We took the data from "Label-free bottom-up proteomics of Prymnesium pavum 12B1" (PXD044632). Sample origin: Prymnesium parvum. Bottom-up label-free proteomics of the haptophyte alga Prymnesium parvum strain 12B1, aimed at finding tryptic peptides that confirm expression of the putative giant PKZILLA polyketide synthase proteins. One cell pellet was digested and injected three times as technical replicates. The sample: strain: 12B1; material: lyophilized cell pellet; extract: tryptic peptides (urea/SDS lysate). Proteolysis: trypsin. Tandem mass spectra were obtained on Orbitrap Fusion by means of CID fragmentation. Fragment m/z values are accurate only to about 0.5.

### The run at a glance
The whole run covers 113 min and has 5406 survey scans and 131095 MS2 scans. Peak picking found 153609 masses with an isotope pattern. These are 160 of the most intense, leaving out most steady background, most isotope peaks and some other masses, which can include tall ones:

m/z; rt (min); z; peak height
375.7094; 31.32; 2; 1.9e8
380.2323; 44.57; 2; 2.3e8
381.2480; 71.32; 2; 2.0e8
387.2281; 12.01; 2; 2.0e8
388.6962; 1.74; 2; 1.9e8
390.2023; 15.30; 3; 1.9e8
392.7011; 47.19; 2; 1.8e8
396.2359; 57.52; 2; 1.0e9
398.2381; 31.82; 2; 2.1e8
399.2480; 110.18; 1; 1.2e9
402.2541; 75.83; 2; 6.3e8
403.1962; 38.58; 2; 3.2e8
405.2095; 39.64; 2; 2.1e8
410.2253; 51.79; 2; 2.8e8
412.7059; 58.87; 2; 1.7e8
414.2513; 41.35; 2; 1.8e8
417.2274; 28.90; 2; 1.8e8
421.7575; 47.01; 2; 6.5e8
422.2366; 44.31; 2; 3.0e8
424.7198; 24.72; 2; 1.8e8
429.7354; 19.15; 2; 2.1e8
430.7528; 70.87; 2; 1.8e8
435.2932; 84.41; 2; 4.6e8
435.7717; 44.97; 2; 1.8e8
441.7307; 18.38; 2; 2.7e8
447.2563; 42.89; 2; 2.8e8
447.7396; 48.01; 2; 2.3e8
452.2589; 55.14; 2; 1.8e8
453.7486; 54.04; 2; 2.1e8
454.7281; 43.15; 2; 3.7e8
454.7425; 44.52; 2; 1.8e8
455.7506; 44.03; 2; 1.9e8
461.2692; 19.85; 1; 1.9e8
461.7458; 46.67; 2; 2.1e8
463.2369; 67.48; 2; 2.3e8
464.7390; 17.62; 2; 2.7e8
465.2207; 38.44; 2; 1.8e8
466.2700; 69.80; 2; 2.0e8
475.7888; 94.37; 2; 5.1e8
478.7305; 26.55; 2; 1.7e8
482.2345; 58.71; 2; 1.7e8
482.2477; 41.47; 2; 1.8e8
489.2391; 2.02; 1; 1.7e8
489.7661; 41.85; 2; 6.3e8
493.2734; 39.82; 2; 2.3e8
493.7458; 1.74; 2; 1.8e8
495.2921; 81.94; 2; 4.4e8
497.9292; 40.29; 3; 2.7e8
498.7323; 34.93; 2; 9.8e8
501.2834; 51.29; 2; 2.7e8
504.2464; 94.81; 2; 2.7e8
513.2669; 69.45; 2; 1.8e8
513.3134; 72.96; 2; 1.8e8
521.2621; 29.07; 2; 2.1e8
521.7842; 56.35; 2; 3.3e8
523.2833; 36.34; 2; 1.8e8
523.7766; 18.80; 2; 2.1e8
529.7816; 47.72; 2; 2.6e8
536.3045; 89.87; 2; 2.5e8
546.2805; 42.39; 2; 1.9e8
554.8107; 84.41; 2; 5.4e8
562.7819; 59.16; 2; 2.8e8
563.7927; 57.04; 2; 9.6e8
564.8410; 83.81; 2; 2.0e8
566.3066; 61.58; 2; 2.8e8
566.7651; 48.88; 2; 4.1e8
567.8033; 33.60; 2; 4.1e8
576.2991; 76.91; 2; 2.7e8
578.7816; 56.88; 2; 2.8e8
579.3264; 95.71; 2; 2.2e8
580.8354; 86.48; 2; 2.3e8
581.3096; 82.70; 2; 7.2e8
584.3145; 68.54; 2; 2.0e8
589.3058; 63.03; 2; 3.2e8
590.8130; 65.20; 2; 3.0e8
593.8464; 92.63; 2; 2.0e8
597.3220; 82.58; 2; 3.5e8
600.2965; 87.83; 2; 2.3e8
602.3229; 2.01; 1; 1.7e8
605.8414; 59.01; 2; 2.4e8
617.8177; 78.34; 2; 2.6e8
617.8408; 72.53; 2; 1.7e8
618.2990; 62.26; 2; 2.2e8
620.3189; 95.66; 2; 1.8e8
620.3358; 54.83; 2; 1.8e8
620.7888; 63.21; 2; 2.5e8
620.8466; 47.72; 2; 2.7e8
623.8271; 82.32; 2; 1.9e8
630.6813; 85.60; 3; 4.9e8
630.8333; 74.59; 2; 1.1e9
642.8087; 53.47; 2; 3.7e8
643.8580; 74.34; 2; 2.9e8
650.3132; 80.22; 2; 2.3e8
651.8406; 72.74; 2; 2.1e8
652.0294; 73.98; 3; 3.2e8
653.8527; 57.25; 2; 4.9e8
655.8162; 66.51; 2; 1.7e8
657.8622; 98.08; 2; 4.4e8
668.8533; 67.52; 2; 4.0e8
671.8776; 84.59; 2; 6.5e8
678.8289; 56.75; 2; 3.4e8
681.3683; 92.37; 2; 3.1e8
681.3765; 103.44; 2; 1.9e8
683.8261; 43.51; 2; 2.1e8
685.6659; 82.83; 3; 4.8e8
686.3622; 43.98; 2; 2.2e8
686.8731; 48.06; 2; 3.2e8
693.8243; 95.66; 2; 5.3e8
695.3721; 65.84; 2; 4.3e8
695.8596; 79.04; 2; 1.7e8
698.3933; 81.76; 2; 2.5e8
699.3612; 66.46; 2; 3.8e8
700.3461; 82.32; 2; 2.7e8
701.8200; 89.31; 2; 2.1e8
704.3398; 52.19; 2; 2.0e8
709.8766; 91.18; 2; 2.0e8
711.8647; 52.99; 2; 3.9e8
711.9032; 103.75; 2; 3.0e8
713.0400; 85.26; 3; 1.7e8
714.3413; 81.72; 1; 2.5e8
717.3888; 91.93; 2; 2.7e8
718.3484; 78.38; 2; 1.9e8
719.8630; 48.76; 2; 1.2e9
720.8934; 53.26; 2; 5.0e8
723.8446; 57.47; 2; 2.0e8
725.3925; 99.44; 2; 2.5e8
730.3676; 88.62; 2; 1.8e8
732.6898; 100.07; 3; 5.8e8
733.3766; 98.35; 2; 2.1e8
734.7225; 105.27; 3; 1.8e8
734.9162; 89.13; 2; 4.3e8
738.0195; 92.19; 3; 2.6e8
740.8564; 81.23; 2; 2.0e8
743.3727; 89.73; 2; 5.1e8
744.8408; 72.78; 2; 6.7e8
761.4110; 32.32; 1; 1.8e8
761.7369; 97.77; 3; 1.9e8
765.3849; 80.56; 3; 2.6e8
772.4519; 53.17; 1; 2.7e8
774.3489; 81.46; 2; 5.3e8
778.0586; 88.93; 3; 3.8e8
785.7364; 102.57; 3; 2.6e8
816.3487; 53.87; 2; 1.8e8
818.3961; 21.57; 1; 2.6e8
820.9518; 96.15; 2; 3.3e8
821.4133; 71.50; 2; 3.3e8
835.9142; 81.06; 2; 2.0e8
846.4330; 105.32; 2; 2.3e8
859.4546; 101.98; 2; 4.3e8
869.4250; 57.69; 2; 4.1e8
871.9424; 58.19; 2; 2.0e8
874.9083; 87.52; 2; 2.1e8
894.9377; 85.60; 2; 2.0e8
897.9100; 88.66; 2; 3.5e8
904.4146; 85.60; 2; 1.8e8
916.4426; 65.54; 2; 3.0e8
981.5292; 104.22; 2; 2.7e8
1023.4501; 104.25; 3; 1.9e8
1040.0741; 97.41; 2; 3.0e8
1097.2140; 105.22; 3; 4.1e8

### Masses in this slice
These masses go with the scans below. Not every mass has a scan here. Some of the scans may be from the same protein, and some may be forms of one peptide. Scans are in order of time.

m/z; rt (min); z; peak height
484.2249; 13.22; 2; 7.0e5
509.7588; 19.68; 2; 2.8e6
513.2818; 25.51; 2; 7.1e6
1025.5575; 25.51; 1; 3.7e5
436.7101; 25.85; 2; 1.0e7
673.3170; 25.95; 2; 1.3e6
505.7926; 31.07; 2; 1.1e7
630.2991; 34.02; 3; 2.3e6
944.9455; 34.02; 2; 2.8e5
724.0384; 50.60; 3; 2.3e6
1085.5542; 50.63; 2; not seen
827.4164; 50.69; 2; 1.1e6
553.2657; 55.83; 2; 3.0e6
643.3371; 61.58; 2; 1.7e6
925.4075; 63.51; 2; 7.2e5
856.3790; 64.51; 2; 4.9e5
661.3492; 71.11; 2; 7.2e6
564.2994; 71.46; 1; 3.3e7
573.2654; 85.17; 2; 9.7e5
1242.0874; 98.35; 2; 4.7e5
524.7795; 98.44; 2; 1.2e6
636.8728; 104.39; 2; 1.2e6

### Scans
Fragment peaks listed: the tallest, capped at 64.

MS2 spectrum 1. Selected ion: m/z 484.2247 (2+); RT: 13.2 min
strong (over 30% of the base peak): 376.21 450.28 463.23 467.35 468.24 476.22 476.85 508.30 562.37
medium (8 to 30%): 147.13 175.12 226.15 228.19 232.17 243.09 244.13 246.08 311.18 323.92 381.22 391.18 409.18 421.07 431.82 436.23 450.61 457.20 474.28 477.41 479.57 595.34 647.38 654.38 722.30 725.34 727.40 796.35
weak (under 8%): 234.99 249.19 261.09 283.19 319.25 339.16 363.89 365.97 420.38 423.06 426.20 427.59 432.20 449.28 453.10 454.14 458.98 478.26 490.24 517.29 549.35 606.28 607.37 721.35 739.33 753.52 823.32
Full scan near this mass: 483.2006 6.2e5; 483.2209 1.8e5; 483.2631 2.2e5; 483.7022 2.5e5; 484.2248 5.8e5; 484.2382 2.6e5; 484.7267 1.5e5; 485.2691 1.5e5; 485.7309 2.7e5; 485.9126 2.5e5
Candidate peptides: unknown

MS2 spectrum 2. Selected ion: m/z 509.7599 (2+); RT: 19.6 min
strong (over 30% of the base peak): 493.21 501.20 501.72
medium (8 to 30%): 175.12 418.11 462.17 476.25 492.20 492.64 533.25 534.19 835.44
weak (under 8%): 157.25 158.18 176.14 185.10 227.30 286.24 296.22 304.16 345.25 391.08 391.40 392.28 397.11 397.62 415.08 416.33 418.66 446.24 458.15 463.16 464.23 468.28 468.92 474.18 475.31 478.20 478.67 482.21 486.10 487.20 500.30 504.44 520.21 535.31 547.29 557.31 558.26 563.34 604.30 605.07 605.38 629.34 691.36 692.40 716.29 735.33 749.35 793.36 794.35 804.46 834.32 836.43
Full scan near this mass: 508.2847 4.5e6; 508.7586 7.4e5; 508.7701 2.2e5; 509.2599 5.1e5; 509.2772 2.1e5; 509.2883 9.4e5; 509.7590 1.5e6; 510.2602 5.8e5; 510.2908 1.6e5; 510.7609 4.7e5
Candidate peptides:
1. LATEAAASER, 99%
What each peak is:
| m/z | ion |
|---|---|
| 175.12 | y1 |
| 185.10 | b2 |
| 304.16 | y2 |
| 391.08 | y3 |
| 397.11 | b4-H2O |
| 415.08 | b4 |
| 418.11 | y8^2+ |
| 462.17 | y4 |
| 468.28 | b5-H2O |
| 501.72 | parent-NH3^2+ |
| 533.25 | y5 |
| 557.31 | b6 |
| 604.30 | y6 |
| 716.29 | y7-NH3 |
| 834.32 | y8 |

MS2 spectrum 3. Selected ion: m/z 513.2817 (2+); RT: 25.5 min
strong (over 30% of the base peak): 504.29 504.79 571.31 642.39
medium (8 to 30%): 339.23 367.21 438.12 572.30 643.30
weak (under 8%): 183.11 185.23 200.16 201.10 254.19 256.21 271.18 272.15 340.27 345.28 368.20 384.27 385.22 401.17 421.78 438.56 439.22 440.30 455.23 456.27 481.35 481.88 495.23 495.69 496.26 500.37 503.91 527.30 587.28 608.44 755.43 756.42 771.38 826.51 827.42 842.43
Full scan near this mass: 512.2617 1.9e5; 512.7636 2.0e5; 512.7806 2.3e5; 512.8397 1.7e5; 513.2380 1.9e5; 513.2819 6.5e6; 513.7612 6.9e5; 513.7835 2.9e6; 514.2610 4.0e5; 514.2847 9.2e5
Candidate peptides:
1. QAALAPEPTK, 99%
What each peak is:
| m/z | ion |
|---|---|
| 200.16 | b2 |
| 271.18 | b3 |
| 345.28 | y3 |
| 367.21 | b4-NH3 |
| 368.20 | b4-NH3 M+1 |
| 384.27 | b4 |
| 455.23 | b5 |
| 504.29 | parent-H2O^2+ |
| 571.31 | y5 |
| 572.30 | y5 M+1 |
| 642.39 | y6 |
| 643.30 | y6 M+1 |
| 755.43 | y7 |
| 756.42 | y7 M+1 |
| 826.51 | y8 |
| 827.42 | y8 M+1 |

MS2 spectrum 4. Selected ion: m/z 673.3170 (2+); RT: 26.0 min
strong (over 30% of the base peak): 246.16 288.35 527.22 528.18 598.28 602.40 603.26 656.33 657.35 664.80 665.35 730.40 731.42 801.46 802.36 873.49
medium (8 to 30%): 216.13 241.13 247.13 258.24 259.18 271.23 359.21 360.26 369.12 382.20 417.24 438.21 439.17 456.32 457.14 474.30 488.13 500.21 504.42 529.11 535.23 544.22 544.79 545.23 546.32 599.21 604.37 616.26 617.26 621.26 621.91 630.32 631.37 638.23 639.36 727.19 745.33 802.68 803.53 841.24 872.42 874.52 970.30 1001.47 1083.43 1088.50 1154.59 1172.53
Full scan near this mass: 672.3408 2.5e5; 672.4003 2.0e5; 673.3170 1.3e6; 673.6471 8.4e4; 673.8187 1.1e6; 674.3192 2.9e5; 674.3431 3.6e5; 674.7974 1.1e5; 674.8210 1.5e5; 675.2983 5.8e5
Candidate peptides:
1. EESQAAQNEIAR, 99%
What each peak is:
| m/z | ion |
|---|---|
| 241.13 | b2-H2O |
| 246.16 | y2 |
| 259.18 | b2 |
| 359.21 | y3 |
| 457.14 | b4-NH3 |
| 474.30 | b4 |
| 527.22 | b5-H2O |
| 545.23 | b5 |
| 598.28 | b6-H2O |
| 602.40 | y5 |
| 616.26 | b6 |
| 664.80 | parent-H2O^2+ |
| 730.40 | y6 |
| 801.46 | y7 |
| 841.24 | b8-NH3 |
| 872.42 | y8 |
| 970.30 | b9-NH3 |
| 1083.43 | b10-NH3 |
| 1154.59 | b11-NH3 |

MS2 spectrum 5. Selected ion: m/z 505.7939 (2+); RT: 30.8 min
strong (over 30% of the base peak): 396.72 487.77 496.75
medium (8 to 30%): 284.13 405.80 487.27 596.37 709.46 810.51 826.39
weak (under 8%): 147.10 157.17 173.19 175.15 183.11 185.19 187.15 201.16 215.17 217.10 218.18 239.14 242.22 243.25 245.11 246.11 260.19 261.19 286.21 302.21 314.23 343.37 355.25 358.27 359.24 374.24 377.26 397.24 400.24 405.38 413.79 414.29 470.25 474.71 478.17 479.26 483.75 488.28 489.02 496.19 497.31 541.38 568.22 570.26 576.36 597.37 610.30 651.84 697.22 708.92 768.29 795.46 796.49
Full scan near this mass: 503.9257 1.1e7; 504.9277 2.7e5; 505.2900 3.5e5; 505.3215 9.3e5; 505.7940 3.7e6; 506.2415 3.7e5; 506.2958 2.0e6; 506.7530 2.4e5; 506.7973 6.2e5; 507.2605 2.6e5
Candidate peptides:
1. VTTPAPTPVK, 99%
What each peak is:
| m/z | ion |
|---|---|
| 173.19 | a2 |
| 183.11 | b2-H2O |
| 201.16 | b2 |
| 284.13 | b3-H2O |
| 355.25 | y7^2+ |
| 396.72 | y8-H2O^2+ |
| 405.80 | y8^2+ |
| 470.25 | b5 |
| 496.75 | parent-H2O^2+ |
| 709.46 | y7 |
| 810.51 | y8 |

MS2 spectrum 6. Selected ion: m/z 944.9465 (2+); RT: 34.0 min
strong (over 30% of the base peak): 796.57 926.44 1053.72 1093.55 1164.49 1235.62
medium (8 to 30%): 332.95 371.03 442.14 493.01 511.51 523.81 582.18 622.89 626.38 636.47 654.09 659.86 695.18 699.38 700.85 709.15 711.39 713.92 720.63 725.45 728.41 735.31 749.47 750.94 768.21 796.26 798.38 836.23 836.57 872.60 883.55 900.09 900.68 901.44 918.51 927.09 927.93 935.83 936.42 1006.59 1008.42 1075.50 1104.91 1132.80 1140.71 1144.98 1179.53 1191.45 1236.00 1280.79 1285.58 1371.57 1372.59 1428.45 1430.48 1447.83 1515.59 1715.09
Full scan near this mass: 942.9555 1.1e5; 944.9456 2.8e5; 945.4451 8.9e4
Candidate peptides:
1. ITSSAGHAASGLSGC[+57.0215]ASQAR, 99%
What each peak is:
| m/z | ion |
|---|---|
| 626.38 | a7 |
| 636.47 | b7-H2O |
| 725.45 | b8 |
| 749.47 | y7 |
| 750.94 | y16^2+ |
| 796.57 | b9 |
| 836.23 | y8 |
| 883.55 | b10 |
| 935.83 | parent-H2O^2+ |
| 1006.59 | y10 |
| 1053.72 | b12 |
| 1075.50 | y11-H2O |
| 1093.55 | y11 |
| 1140.71 | b13 |
| 1164.49 | y12 |
| 1179.53 | b14-H2O |
| 1235.62 | y13 |
| 1515.59 | b17 |

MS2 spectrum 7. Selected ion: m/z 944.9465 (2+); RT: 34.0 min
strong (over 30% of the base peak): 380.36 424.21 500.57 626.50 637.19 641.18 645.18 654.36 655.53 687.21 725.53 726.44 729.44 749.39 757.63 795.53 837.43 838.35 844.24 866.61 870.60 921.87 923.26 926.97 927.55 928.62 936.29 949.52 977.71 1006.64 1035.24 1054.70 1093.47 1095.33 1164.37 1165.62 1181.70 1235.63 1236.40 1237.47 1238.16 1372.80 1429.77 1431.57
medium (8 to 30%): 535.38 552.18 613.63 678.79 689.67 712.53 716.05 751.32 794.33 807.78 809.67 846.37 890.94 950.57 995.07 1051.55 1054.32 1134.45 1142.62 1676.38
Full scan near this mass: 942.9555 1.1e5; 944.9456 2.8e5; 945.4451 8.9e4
Same precursor as scan 6 and at about the same time. Shared peaks include that scan's b8, y7, y10, y11, y12, y13 and y16^2+.
Candidate peptides:
1. ITSSAGHAASGLSGC[+57.0215]ASQAR, 99%
What each peak is:
| m/z | ion |
|---|---|
| 654.36 | b7 |
| 687.21 | y14^2+ |
| 725.53 | b8 |
| 726.44 | b8 M+1 |
| 749.39 | y7 |
| 751.32 | y16^2+ |
| 794.33 | y17^2+ |
| 936.29 | parent-H2O^2+ |
| 949.52 | y9 |
| 950.57 | y9 M+1 |
| 1006.64 | y10 |
| 1093.47 | y11 |
| 1164.37 | y12 |
| 1235.63 | y13 |
| 1372.80 | y14 |
| 1429.77 | y15 |

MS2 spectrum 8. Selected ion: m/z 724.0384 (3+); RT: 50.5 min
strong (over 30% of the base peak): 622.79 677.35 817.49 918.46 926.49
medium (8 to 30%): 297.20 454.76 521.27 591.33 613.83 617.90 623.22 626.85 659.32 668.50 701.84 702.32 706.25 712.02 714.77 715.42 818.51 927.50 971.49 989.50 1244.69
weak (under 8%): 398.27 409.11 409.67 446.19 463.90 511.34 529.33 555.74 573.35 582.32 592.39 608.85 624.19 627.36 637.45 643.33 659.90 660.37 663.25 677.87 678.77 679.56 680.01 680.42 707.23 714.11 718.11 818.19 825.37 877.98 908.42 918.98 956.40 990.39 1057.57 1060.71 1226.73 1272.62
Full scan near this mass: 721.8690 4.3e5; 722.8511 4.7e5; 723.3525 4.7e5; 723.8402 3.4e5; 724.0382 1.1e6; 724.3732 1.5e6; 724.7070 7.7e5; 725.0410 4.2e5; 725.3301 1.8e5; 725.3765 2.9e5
Candidate peptides:
1. TPAKPAATSTPSAATPGAAWTSK, 99%
What each peak is:
| m/z | ion |
|---|---|
| 398.27 | b4 |
| 463.90 | b10^2+ |
| 521.27 | y4 |
| 555.74 | b12^2+ |
| 582.32 | b13-H2O^2+ |
| 591.33 | b13^2+ |
| 613.83 | y13-H2O^2+ |
| 617.90 | b14-H2O^2+ |
| 622.79 | y13^2+ |
| 626.85 | b14^2+ |
| 637.45 | b7 |
| 663.25 | y6 |
| 668.50 | b15-H2O^2+ |
| 677.35 | b15^2+ |
| 702.32 | y7-H2O |
| 817.49 | y8 |
| 877.98 | y19-H2O^2+ |
| 908.42 | b10-H2O |
| 918.46 | y9 |
| 926.49 | b10 |
| 927.50 | b10 M+1 |
| 971.49 | y10-H2O |
| 989.50 | y10 |
| 990.39 | y10 M+1 |
| 1244.69 | y13 |

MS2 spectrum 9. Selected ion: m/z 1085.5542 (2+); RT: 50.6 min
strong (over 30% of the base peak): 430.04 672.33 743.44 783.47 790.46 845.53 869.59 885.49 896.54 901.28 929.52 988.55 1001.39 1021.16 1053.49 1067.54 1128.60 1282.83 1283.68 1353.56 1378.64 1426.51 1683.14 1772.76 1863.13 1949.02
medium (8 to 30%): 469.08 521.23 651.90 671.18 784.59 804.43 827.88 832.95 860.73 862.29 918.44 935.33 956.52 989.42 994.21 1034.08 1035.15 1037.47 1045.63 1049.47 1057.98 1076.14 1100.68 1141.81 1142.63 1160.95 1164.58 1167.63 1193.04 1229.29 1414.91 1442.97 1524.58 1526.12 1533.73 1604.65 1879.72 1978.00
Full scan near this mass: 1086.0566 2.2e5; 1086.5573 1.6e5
Candidate peptides:
1. TPAKPAATSTPSAATPGAAWTSK, 90%
What each peak is:
| m/z | ion |
|---|---|
| 521.23 | y4 |
| 918.44 | y9 |
| 1035.15 | y22^2+ |
| 1164.58 | b13-NH3 |
| 1353.56 | b15 |
| 1533.73 | y16 |
| 1604.65 | y17 |
| 1772.76 | y19 |

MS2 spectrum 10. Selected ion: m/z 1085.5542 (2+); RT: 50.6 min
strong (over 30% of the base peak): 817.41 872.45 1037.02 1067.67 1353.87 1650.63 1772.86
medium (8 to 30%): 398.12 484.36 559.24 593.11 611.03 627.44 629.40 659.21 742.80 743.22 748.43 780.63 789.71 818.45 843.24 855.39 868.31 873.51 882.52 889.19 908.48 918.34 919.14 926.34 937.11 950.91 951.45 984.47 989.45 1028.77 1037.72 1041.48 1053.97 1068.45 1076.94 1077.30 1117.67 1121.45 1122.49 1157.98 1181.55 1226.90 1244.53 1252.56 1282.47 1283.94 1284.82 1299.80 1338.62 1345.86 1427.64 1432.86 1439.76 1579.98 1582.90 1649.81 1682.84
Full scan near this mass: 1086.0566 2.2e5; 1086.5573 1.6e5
Same precursor as scan 9 and at about the same time. Recurring here: scan 9's b15, y9 and y19.
Candidate peptides:
1. TPAKPAATSTPSAATPGAAWTSK, 90%
What each peak is:
| m/z | ion |
|---|---|
| 398.12 | b4 |
| 817.41 | y8 |
| 818.45 | y8 M+1 |
| 908.48 | b10-H2O |
| 918.34 | y9 |
| 926.34 | b10 |
| 950.91 | y20^2+ |
| 989.45 | y10 |
| 1181.55 | b13 |
| 1244.53 | y13 |
| 1252.56 | b14 |
| 1345.86 | y14 |
| 1353.87 | b15 |
| 1432.86 | y15 or b16-H2O |
| 1649.81 | b19 |
| 1772.86 | y19 |

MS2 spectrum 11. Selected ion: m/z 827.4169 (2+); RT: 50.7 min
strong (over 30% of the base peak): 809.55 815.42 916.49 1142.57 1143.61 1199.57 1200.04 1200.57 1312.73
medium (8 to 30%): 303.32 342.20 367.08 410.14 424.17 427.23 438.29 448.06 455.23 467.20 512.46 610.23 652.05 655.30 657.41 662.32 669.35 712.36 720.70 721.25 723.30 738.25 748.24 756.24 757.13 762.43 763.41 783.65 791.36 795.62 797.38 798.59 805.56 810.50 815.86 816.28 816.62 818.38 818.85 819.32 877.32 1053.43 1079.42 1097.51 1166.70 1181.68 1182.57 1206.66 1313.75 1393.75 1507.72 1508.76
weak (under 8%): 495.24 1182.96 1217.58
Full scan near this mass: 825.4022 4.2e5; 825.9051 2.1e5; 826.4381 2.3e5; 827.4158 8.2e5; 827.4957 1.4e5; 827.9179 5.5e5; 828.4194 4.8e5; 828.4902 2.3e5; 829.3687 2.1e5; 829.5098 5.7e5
Candidate peptides:
1. AAAQIGPETPNRWDK, 99%
What each peak is:
| m/z | ion |
|---|---|
| 342.20 | b4 |
| 427.23 | a5 |
| 438.29 | b5-NH3 |
| 455.23 | b5 |
| 495.24 | b6-NH3 |
| 738.25 | b8 |
| 797.38 | y6-H2O |
| 815.42 | y6 |
| 818.38 | parent-H2O^2+ |
| 916.49 | y7 |
| 1142.57 | y9 |
| 1143.61 | y9 M+1 |
| 1182.57 | y10-NH3 |
| 1199.57 | y10 |
| 1206.66 | b12 |
| 1312.73 | y11 |
| 1313.75 | y11 M+1 |
| 1507.72 | b14 |
| 1508.76 | b14 M+1 |

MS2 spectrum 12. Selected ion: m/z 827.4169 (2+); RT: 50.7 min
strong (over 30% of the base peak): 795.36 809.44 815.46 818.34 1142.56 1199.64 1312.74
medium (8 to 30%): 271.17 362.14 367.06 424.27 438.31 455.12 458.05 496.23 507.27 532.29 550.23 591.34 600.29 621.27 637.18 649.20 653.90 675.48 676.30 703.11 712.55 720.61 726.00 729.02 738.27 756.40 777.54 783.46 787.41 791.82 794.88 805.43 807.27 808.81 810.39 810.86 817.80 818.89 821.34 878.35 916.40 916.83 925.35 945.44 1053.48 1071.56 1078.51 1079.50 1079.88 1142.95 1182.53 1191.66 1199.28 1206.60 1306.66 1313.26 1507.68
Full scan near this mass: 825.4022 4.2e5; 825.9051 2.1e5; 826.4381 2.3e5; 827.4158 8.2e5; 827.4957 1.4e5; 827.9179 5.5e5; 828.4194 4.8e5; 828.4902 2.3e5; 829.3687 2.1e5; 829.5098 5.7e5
The same precursor as scan 11 and at about the same time. Shared peaks include scan 11's b8, b12, b14, y6, y7, y9, y10 and y11.
Candidate peptides:
1. AAAQIGPETPNRWDK, 99%
What each peak is:
| m/z | ion |
|---|---|
| 438.31 | b5-NH3 |
| 455.12 | b5 |
| 591.34 | b7-H2O or y10-H2O^2+ |
| 600.29 | y10^2+ |
| 738.27 | b8 |
| 756.40 | y13^2+ |
| 791.82 | y14^2+ |
| 815.46 | y6 |
| 818.34 | parent-H2O^2+ |
| 821.34 | b9-H2O |
| 916.40 | y7 |
| 1142.56 | y9 |
| 1182.53 | y10-NH3 |
| 1199.64 | y10 |
| 1206.60 | b12 |
| 1312.74 | y11 |
| 1507.68 | b14 |

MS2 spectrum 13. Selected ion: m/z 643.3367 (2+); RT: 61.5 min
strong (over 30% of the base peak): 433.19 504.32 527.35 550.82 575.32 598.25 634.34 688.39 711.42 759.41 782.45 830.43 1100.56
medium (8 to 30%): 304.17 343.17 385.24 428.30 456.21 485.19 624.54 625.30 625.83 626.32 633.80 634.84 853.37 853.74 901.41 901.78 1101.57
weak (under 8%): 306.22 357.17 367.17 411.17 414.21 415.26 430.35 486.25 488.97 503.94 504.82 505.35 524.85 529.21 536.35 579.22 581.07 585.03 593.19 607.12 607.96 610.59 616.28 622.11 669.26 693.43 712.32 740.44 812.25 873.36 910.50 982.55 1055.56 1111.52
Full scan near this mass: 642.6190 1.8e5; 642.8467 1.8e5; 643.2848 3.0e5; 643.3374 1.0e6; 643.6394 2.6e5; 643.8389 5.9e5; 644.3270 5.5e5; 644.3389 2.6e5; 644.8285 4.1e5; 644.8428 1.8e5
Candidate peptides:
1. IAAEAAAIAAEER, 99%
What each peak is:
| m/z | ion |
|---|---|
| 304.17 | y2 |
| 357.17 | a4 |
| 367.17 | b4-H2O |
| 385.24 | b4 |
| 428.30 | a5 |
| 433.19 | y3 |
| 456.21 | b5 |
| 504.32 | y4 |
| 527.35 | b6 |
| 575.32 | y5 |
| 598.25 | b7 |
| 634.34 | parent-H2O^2+ |
| 688.39 | y6 |
| 693.43 | b8-H2O |
| 711.42 | b8 |
| 712.32 | b8 M+1 |
| 759.41 | y7 |
| 782.45 | b9 |
| 830.43 | y8 |
| 853.37 | b10 |
| 901.41 | y9 |
| 982.55 | b11 |
| 1101.57 | y11 |
| 1111.52 | b12 |

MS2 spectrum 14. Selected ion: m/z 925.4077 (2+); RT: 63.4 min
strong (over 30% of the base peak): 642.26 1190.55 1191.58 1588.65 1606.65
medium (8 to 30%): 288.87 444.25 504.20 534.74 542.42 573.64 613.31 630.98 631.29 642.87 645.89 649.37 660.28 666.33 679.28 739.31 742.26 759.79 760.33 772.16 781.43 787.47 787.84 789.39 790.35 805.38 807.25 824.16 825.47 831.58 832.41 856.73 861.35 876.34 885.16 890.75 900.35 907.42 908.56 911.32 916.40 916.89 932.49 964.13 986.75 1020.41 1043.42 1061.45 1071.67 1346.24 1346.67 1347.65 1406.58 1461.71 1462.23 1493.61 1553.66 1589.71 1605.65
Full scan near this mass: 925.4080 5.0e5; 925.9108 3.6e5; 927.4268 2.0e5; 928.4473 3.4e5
Candidate peptides:
1. TTDADGVEETEEESIPK, 99%
What each peak is:
| m/z | ion |
|---|---|
| 444.25 | y4 |
| 504.20 | b5 |
| 642.26 | b7-H2O |
| 660.28 | b7 |
| 789.39 | b8 |
| 831.58 | y7 |
| 832.41 | y7 M+1 |
| 900.35 | b9-H2O |
| 916.40 | parent-H2O^2+ |
| 932.49 | y8 |
| 1061.45 | y9 |
| 1190.55 | y10 |
| 1191.58 | y10 M+1 |
| 1346.67 | y12 |
| 1347.65 | y12 M+1 |
| 1406.58 | b13 |
| 1461.71 | y13 |
| 1493.61 | b14 |
| 1588.65 | b15-H2O |
| 1589.71 | b15-H2O M+1 |
| 1606.65 | b15 |

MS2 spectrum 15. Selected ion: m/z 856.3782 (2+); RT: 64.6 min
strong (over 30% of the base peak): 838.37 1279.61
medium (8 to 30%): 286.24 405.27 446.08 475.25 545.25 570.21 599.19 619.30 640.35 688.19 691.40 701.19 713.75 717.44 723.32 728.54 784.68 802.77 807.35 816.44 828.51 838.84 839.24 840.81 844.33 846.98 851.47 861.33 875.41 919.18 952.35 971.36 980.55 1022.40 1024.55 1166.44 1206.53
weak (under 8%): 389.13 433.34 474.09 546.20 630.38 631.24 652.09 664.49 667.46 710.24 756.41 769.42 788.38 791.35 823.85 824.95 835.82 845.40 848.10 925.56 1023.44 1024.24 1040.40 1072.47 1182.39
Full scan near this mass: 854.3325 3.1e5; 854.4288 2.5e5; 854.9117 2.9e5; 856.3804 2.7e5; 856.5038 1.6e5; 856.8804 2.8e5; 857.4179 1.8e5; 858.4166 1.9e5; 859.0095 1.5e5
Candidate peptides:
1. LGDFPSDEGATC[+57.0215]TSVR, 90%
What each peak is:
| m/z | ion |
|---|---|
| 286.24 | b3 |
| 405.27 | a4 |
| 433.34 | b4 |
| 599.19 | b6-H2O |
| 640.35 | y12^2+ |
| 723.32 | y6 |
| 851.47 | y8 |
| 861.33 | b8 |
| 971.36 | b10-H2O |
| 980.55 | y9 |
| 1072.47 | b11-H2O |
| 1182.39 | y11 |
| 1279.61 | y12 |

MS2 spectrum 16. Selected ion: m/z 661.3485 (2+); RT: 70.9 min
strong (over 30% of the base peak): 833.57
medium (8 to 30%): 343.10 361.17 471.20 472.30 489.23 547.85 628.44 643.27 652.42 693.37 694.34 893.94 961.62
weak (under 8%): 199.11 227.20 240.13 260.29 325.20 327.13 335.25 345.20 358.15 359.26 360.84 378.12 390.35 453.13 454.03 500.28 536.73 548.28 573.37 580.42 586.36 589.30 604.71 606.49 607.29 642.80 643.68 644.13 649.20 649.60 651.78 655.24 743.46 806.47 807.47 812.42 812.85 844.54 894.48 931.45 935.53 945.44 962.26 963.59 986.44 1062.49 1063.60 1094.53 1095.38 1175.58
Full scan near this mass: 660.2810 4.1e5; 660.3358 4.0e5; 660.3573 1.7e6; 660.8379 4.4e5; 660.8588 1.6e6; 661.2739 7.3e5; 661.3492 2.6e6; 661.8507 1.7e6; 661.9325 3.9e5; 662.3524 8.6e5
Candidate peptides:
1. SGSEQPYTIVLK, 99%
What each peak is:
| m/z | ion |
|---|---|
| 260.29 | y2 |
| 343.10 | b4-H2O |
| 359.26 | y3 |
| 361.17 | b4 |
| 471.20 | b5-H2O |
| 489.23 | b5 |
| 573.37 | y5 |
| 586.36 | b6 |
| 652.42 | parent-H2O^2+ |
| 833.57 | y7 |
| 935.53 | a9 |
| 945.44 | b9-H2O |
| 961.62 | y8 |
| 963.59 | b9 |
| 1062.49 | b10 |
| 1063.60 | b10 M+1 |
| 1175.58 | b11 |

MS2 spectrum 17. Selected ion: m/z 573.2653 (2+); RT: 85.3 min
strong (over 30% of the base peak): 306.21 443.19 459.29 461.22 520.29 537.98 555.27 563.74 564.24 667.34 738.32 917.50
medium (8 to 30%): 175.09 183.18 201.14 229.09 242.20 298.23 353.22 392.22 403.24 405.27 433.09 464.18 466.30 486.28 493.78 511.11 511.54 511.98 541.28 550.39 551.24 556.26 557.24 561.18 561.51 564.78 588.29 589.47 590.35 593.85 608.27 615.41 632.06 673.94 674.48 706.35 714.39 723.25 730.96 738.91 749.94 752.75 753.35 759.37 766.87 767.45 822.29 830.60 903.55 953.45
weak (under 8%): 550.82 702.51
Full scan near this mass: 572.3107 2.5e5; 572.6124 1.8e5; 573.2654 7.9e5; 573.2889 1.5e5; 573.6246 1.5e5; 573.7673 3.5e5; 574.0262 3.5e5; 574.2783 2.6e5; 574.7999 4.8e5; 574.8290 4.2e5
Candidate peptides:
1. EVSYFDVMR, 99%
What each peak is:
| m/z | ion |
|---|---|
| 175.09 | y1 |
| 201.14 | a2 |
| 229.09 | b2 |
| 298.23 | b3-H2O |
| 306.21 | y2 |
| 405.27 | y3 |
| 459.29 | y7^2+ |
| 461.22 | b4-H2O |
| 520.29 | y4 |
| 564.24 | parent-H2O^2+ |
| 608.27 | b5-H2O |
| 667.34 | y5 |
| 723.25 | b6-H2O |
| 917.50 | y7 |
| 953.45 | b8-H2O |

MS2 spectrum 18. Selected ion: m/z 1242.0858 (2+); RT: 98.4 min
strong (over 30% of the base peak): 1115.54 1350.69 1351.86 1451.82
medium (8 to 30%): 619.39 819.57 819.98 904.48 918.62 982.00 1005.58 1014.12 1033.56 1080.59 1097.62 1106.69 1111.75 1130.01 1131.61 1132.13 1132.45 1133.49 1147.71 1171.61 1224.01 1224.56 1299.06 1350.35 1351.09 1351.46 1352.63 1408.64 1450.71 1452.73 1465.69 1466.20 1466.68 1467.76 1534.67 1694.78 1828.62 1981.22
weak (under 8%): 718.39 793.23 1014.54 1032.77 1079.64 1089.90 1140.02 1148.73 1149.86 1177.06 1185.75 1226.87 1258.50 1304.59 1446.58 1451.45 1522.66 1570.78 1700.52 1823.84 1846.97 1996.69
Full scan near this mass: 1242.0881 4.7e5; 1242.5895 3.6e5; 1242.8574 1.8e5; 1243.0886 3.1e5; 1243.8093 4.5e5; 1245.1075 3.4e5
Candidate peptides:
1. VSSLTGDEGDATPFTSVTVDEISR, 99%
What each peak is:
| m/z | ion |
|---|---|
| 619.39 | y5 |
| 718.39 | y6 |
| 819.57 | y7 |
| 918.62 | y8 |
| 1005.58 | y9 |
| 1014.54 | b11-H2O |
| 1106.69 | y10 |
| 1115.54 | b12-H2O |
| 1140.02 | y22-H2O^2+ |
| 1350.69 | y12 |
| 1450.71 | a15 |
| 1451.82 | y13 |
| 1452.73 | y13 M+1 |
| 1522.66 | y14 |
| 1694.78 | y16 |
| 1823.84 | y17 |
| 1846.97 | b19-H2O |

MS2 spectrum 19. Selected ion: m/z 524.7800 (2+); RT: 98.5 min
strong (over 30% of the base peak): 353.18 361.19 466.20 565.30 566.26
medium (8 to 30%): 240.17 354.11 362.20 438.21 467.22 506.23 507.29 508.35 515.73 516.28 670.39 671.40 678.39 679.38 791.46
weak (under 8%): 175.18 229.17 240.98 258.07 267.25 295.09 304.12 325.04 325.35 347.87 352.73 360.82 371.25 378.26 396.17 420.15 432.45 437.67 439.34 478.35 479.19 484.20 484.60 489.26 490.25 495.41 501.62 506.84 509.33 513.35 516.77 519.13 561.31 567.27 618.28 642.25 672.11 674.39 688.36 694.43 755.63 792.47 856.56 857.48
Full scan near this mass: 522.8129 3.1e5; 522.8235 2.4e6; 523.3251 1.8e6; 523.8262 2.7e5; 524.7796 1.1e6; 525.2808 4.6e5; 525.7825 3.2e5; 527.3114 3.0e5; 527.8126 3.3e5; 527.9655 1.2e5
Candidate peptides:
1. EQLLGFWR, 99%
What each peak is:
| m/z | ion |
|---|---|
| 175.18 | y1 |
| 240.17 | b2-H2O |
| 258.07 | b2 |
| 353.18 | b3-H2O |
| 361.19 | y2 |
| 362.20 | y2 M+1 |
| 371.25 | b3 |
| 466.20 | b4-H2O |
| 484.20 | b4 |
| 508.35 | y3 |
| 509.33 | y3 M+1 |
| 515.73 | parent-H2O^2+ |
| 565.30 | y4 |
| 566.26 | y4 M+1 |
| 670.39 | b6-H2O |
| 678.39 | y5 |
| 679.38 | y5 M+1 |
| 688.36 | b6 |
| 791.46 | y6 |
| 856.56 | b7-H2O |
| 857.48 | b7-NH3 |

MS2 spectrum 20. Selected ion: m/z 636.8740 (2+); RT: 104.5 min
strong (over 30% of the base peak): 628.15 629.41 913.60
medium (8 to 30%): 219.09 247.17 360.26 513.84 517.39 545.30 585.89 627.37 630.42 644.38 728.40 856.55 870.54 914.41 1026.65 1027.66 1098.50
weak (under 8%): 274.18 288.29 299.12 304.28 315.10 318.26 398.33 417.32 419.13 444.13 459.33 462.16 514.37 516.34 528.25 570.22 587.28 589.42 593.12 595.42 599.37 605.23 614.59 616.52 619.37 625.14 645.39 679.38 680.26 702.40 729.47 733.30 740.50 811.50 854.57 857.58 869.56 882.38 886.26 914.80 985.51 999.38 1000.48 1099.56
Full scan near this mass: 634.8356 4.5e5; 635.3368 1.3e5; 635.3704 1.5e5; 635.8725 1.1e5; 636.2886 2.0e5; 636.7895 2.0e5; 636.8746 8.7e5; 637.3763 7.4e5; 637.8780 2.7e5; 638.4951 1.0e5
Candidate peptides:
1. VFLGQVPIMLR, 99%
What each peak is:
| m/z | ion |
|---|---|
| 219.09 | a2 |
| 247.17 | b2 |
| 288.29 | y2 |
| 360.26 | b3 |
| 417.32 | b4 |
| 419.13 | y3 |
| 513.84 | y9^2+ |
| 528.25 | b5-NH3 |
| 545.30 | b5 |
| 627.37 | b6-NH3 |
| 628.15 | parent-H2O^2+ |
| 629.41 | y5 |
| 630.42 | y5 M+1 |
| 644.38 | b6 |
| 645.39 | b6 M+1 |
| 728.40 | y6 |
| 729.47 | y6 M+1 |
| 854.57 | b8 |
| 856.55 | y7 |
| 857.58 | y7 M+1 |
| 913.60 | y8 |
| 914.41 | y8 M+1 |
| 985.51 | b9 |
| 1026.65 | y9 |
| 1027.66 | y9 M+1 |

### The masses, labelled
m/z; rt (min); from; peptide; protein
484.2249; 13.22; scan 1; unlabelled; -
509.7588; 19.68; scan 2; LATEAAASER; Plastid lipid-associated protein/fibrillin conserved domain-containing protein (A0AB34JIG7)
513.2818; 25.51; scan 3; QAALAPEPTK; Nucleoplasmin-like domain-containing protein (A0AB34J2Y4)
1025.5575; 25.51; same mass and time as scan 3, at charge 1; QAALAPEPTK; Nucleoplasmin-like domain-containing protein (A0AB34J2Y4)
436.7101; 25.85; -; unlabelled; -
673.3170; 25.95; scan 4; EESQAAQNEIAR; Plastid lipid-associated protein/fibrillin conserved domain-containing protein (A0AB34JIG7)
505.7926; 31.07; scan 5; VTTPAPTPVK; Nucleoplasmin-like domain-containing protein (A0AB34J2Y4)
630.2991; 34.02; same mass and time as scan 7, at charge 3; ITSSAGHAASGLSGC[+57.0215]ASQAR; Plastid lipid-associated protein/fibrillin conserved domain-containing protein (A0AB34JIG7)
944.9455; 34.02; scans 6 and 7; ITSSAGHAASGLSGC[+57.0215]ASQAR; Plastid lipid-associated protein/fibrillin conserved domain-containing protein (A0AB34JIG7)
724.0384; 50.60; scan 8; TPAKPAATSTPSAATPGAAWTSK; Nucleoplasmin-like domain-containing protein (A0AB34J2Y4)
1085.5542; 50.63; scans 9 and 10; TPAKPAATSTPSAATPGAAWTSK; Nucleoplasmin-like domain-containing protein (A0AB34J2Y4)
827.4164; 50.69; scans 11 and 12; AAAQIGPETPNRWDK; Nucleoplasmin-like domain-containing protein (A0AB34J2Y4)
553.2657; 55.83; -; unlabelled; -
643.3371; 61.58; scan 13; IAAEAAAIAAEER; Plastid lipid-associated protein/fibrillin conserved domain-containing protein (A0AB34JIG7)
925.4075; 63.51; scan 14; TTDADGVEETEEESIPK; DNA-directed RNA polymerase subunit beta (A0AB34JGV6)
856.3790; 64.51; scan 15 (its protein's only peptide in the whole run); LGDFPSDEGATC[+57.0215]TSVR; WD repeat-containing protein 54 beta-propeller domain-containing protein (A0AB34ID31) (rests on one peptide)
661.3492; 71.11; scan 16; SGSEQPYTIVLK; Nucleoplasmin-like domain-containing protein (A0AB34J2Y4)
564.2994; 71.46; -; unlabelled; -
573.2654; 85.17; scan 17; EVSYFDVMR; Aminoglycoside phosphotransferase domain-containing protein (A0AB34IB15)
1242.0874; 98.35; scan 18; VSSLTGDEGDATPFTSVTVDEISR; DNA-directed RNA polymerase subunit beta (A0AB34JGV6)
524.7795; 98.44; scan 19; EQLLGFWR; Plastid lipid-associated protein/fibrillin conserved domain-containing protein (A0AB34JIG7)
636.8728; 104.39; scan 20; VFLGQVPIMLR; DNA-directed RNA polymerase subunit beta (A0AB34JGV6)

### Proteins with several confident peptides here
- Scans 2, 4, 6, 7, 13 and 19: 5 peptides of Plastid lipid-associated protein/fibrillin conserved domain-containing protein (AB1Y20_021516, A0AB34JIG7). These scans cover residues 133-145, 268-277, 362-369, 372-391 and 501-512 of its 557 residues.
- Scans 3, 5, 8, 9, 10, 11, 12 and 16: 5 peptides of Nucleoplasmin-like domain-containing protein (AB1Y20_005902, A0AB34J2Y4). These scans cover residues 19-40, 315-347 and 355-369 of its 391 residues.
- Scans 14, 18 and 20: 3 peptides of DNA-directed RNA polymerase subunit beta (AB1Y20_023447, A0AB34JGV6). These scans cover residues 125-152 and 983-1006 of its 1166 residues.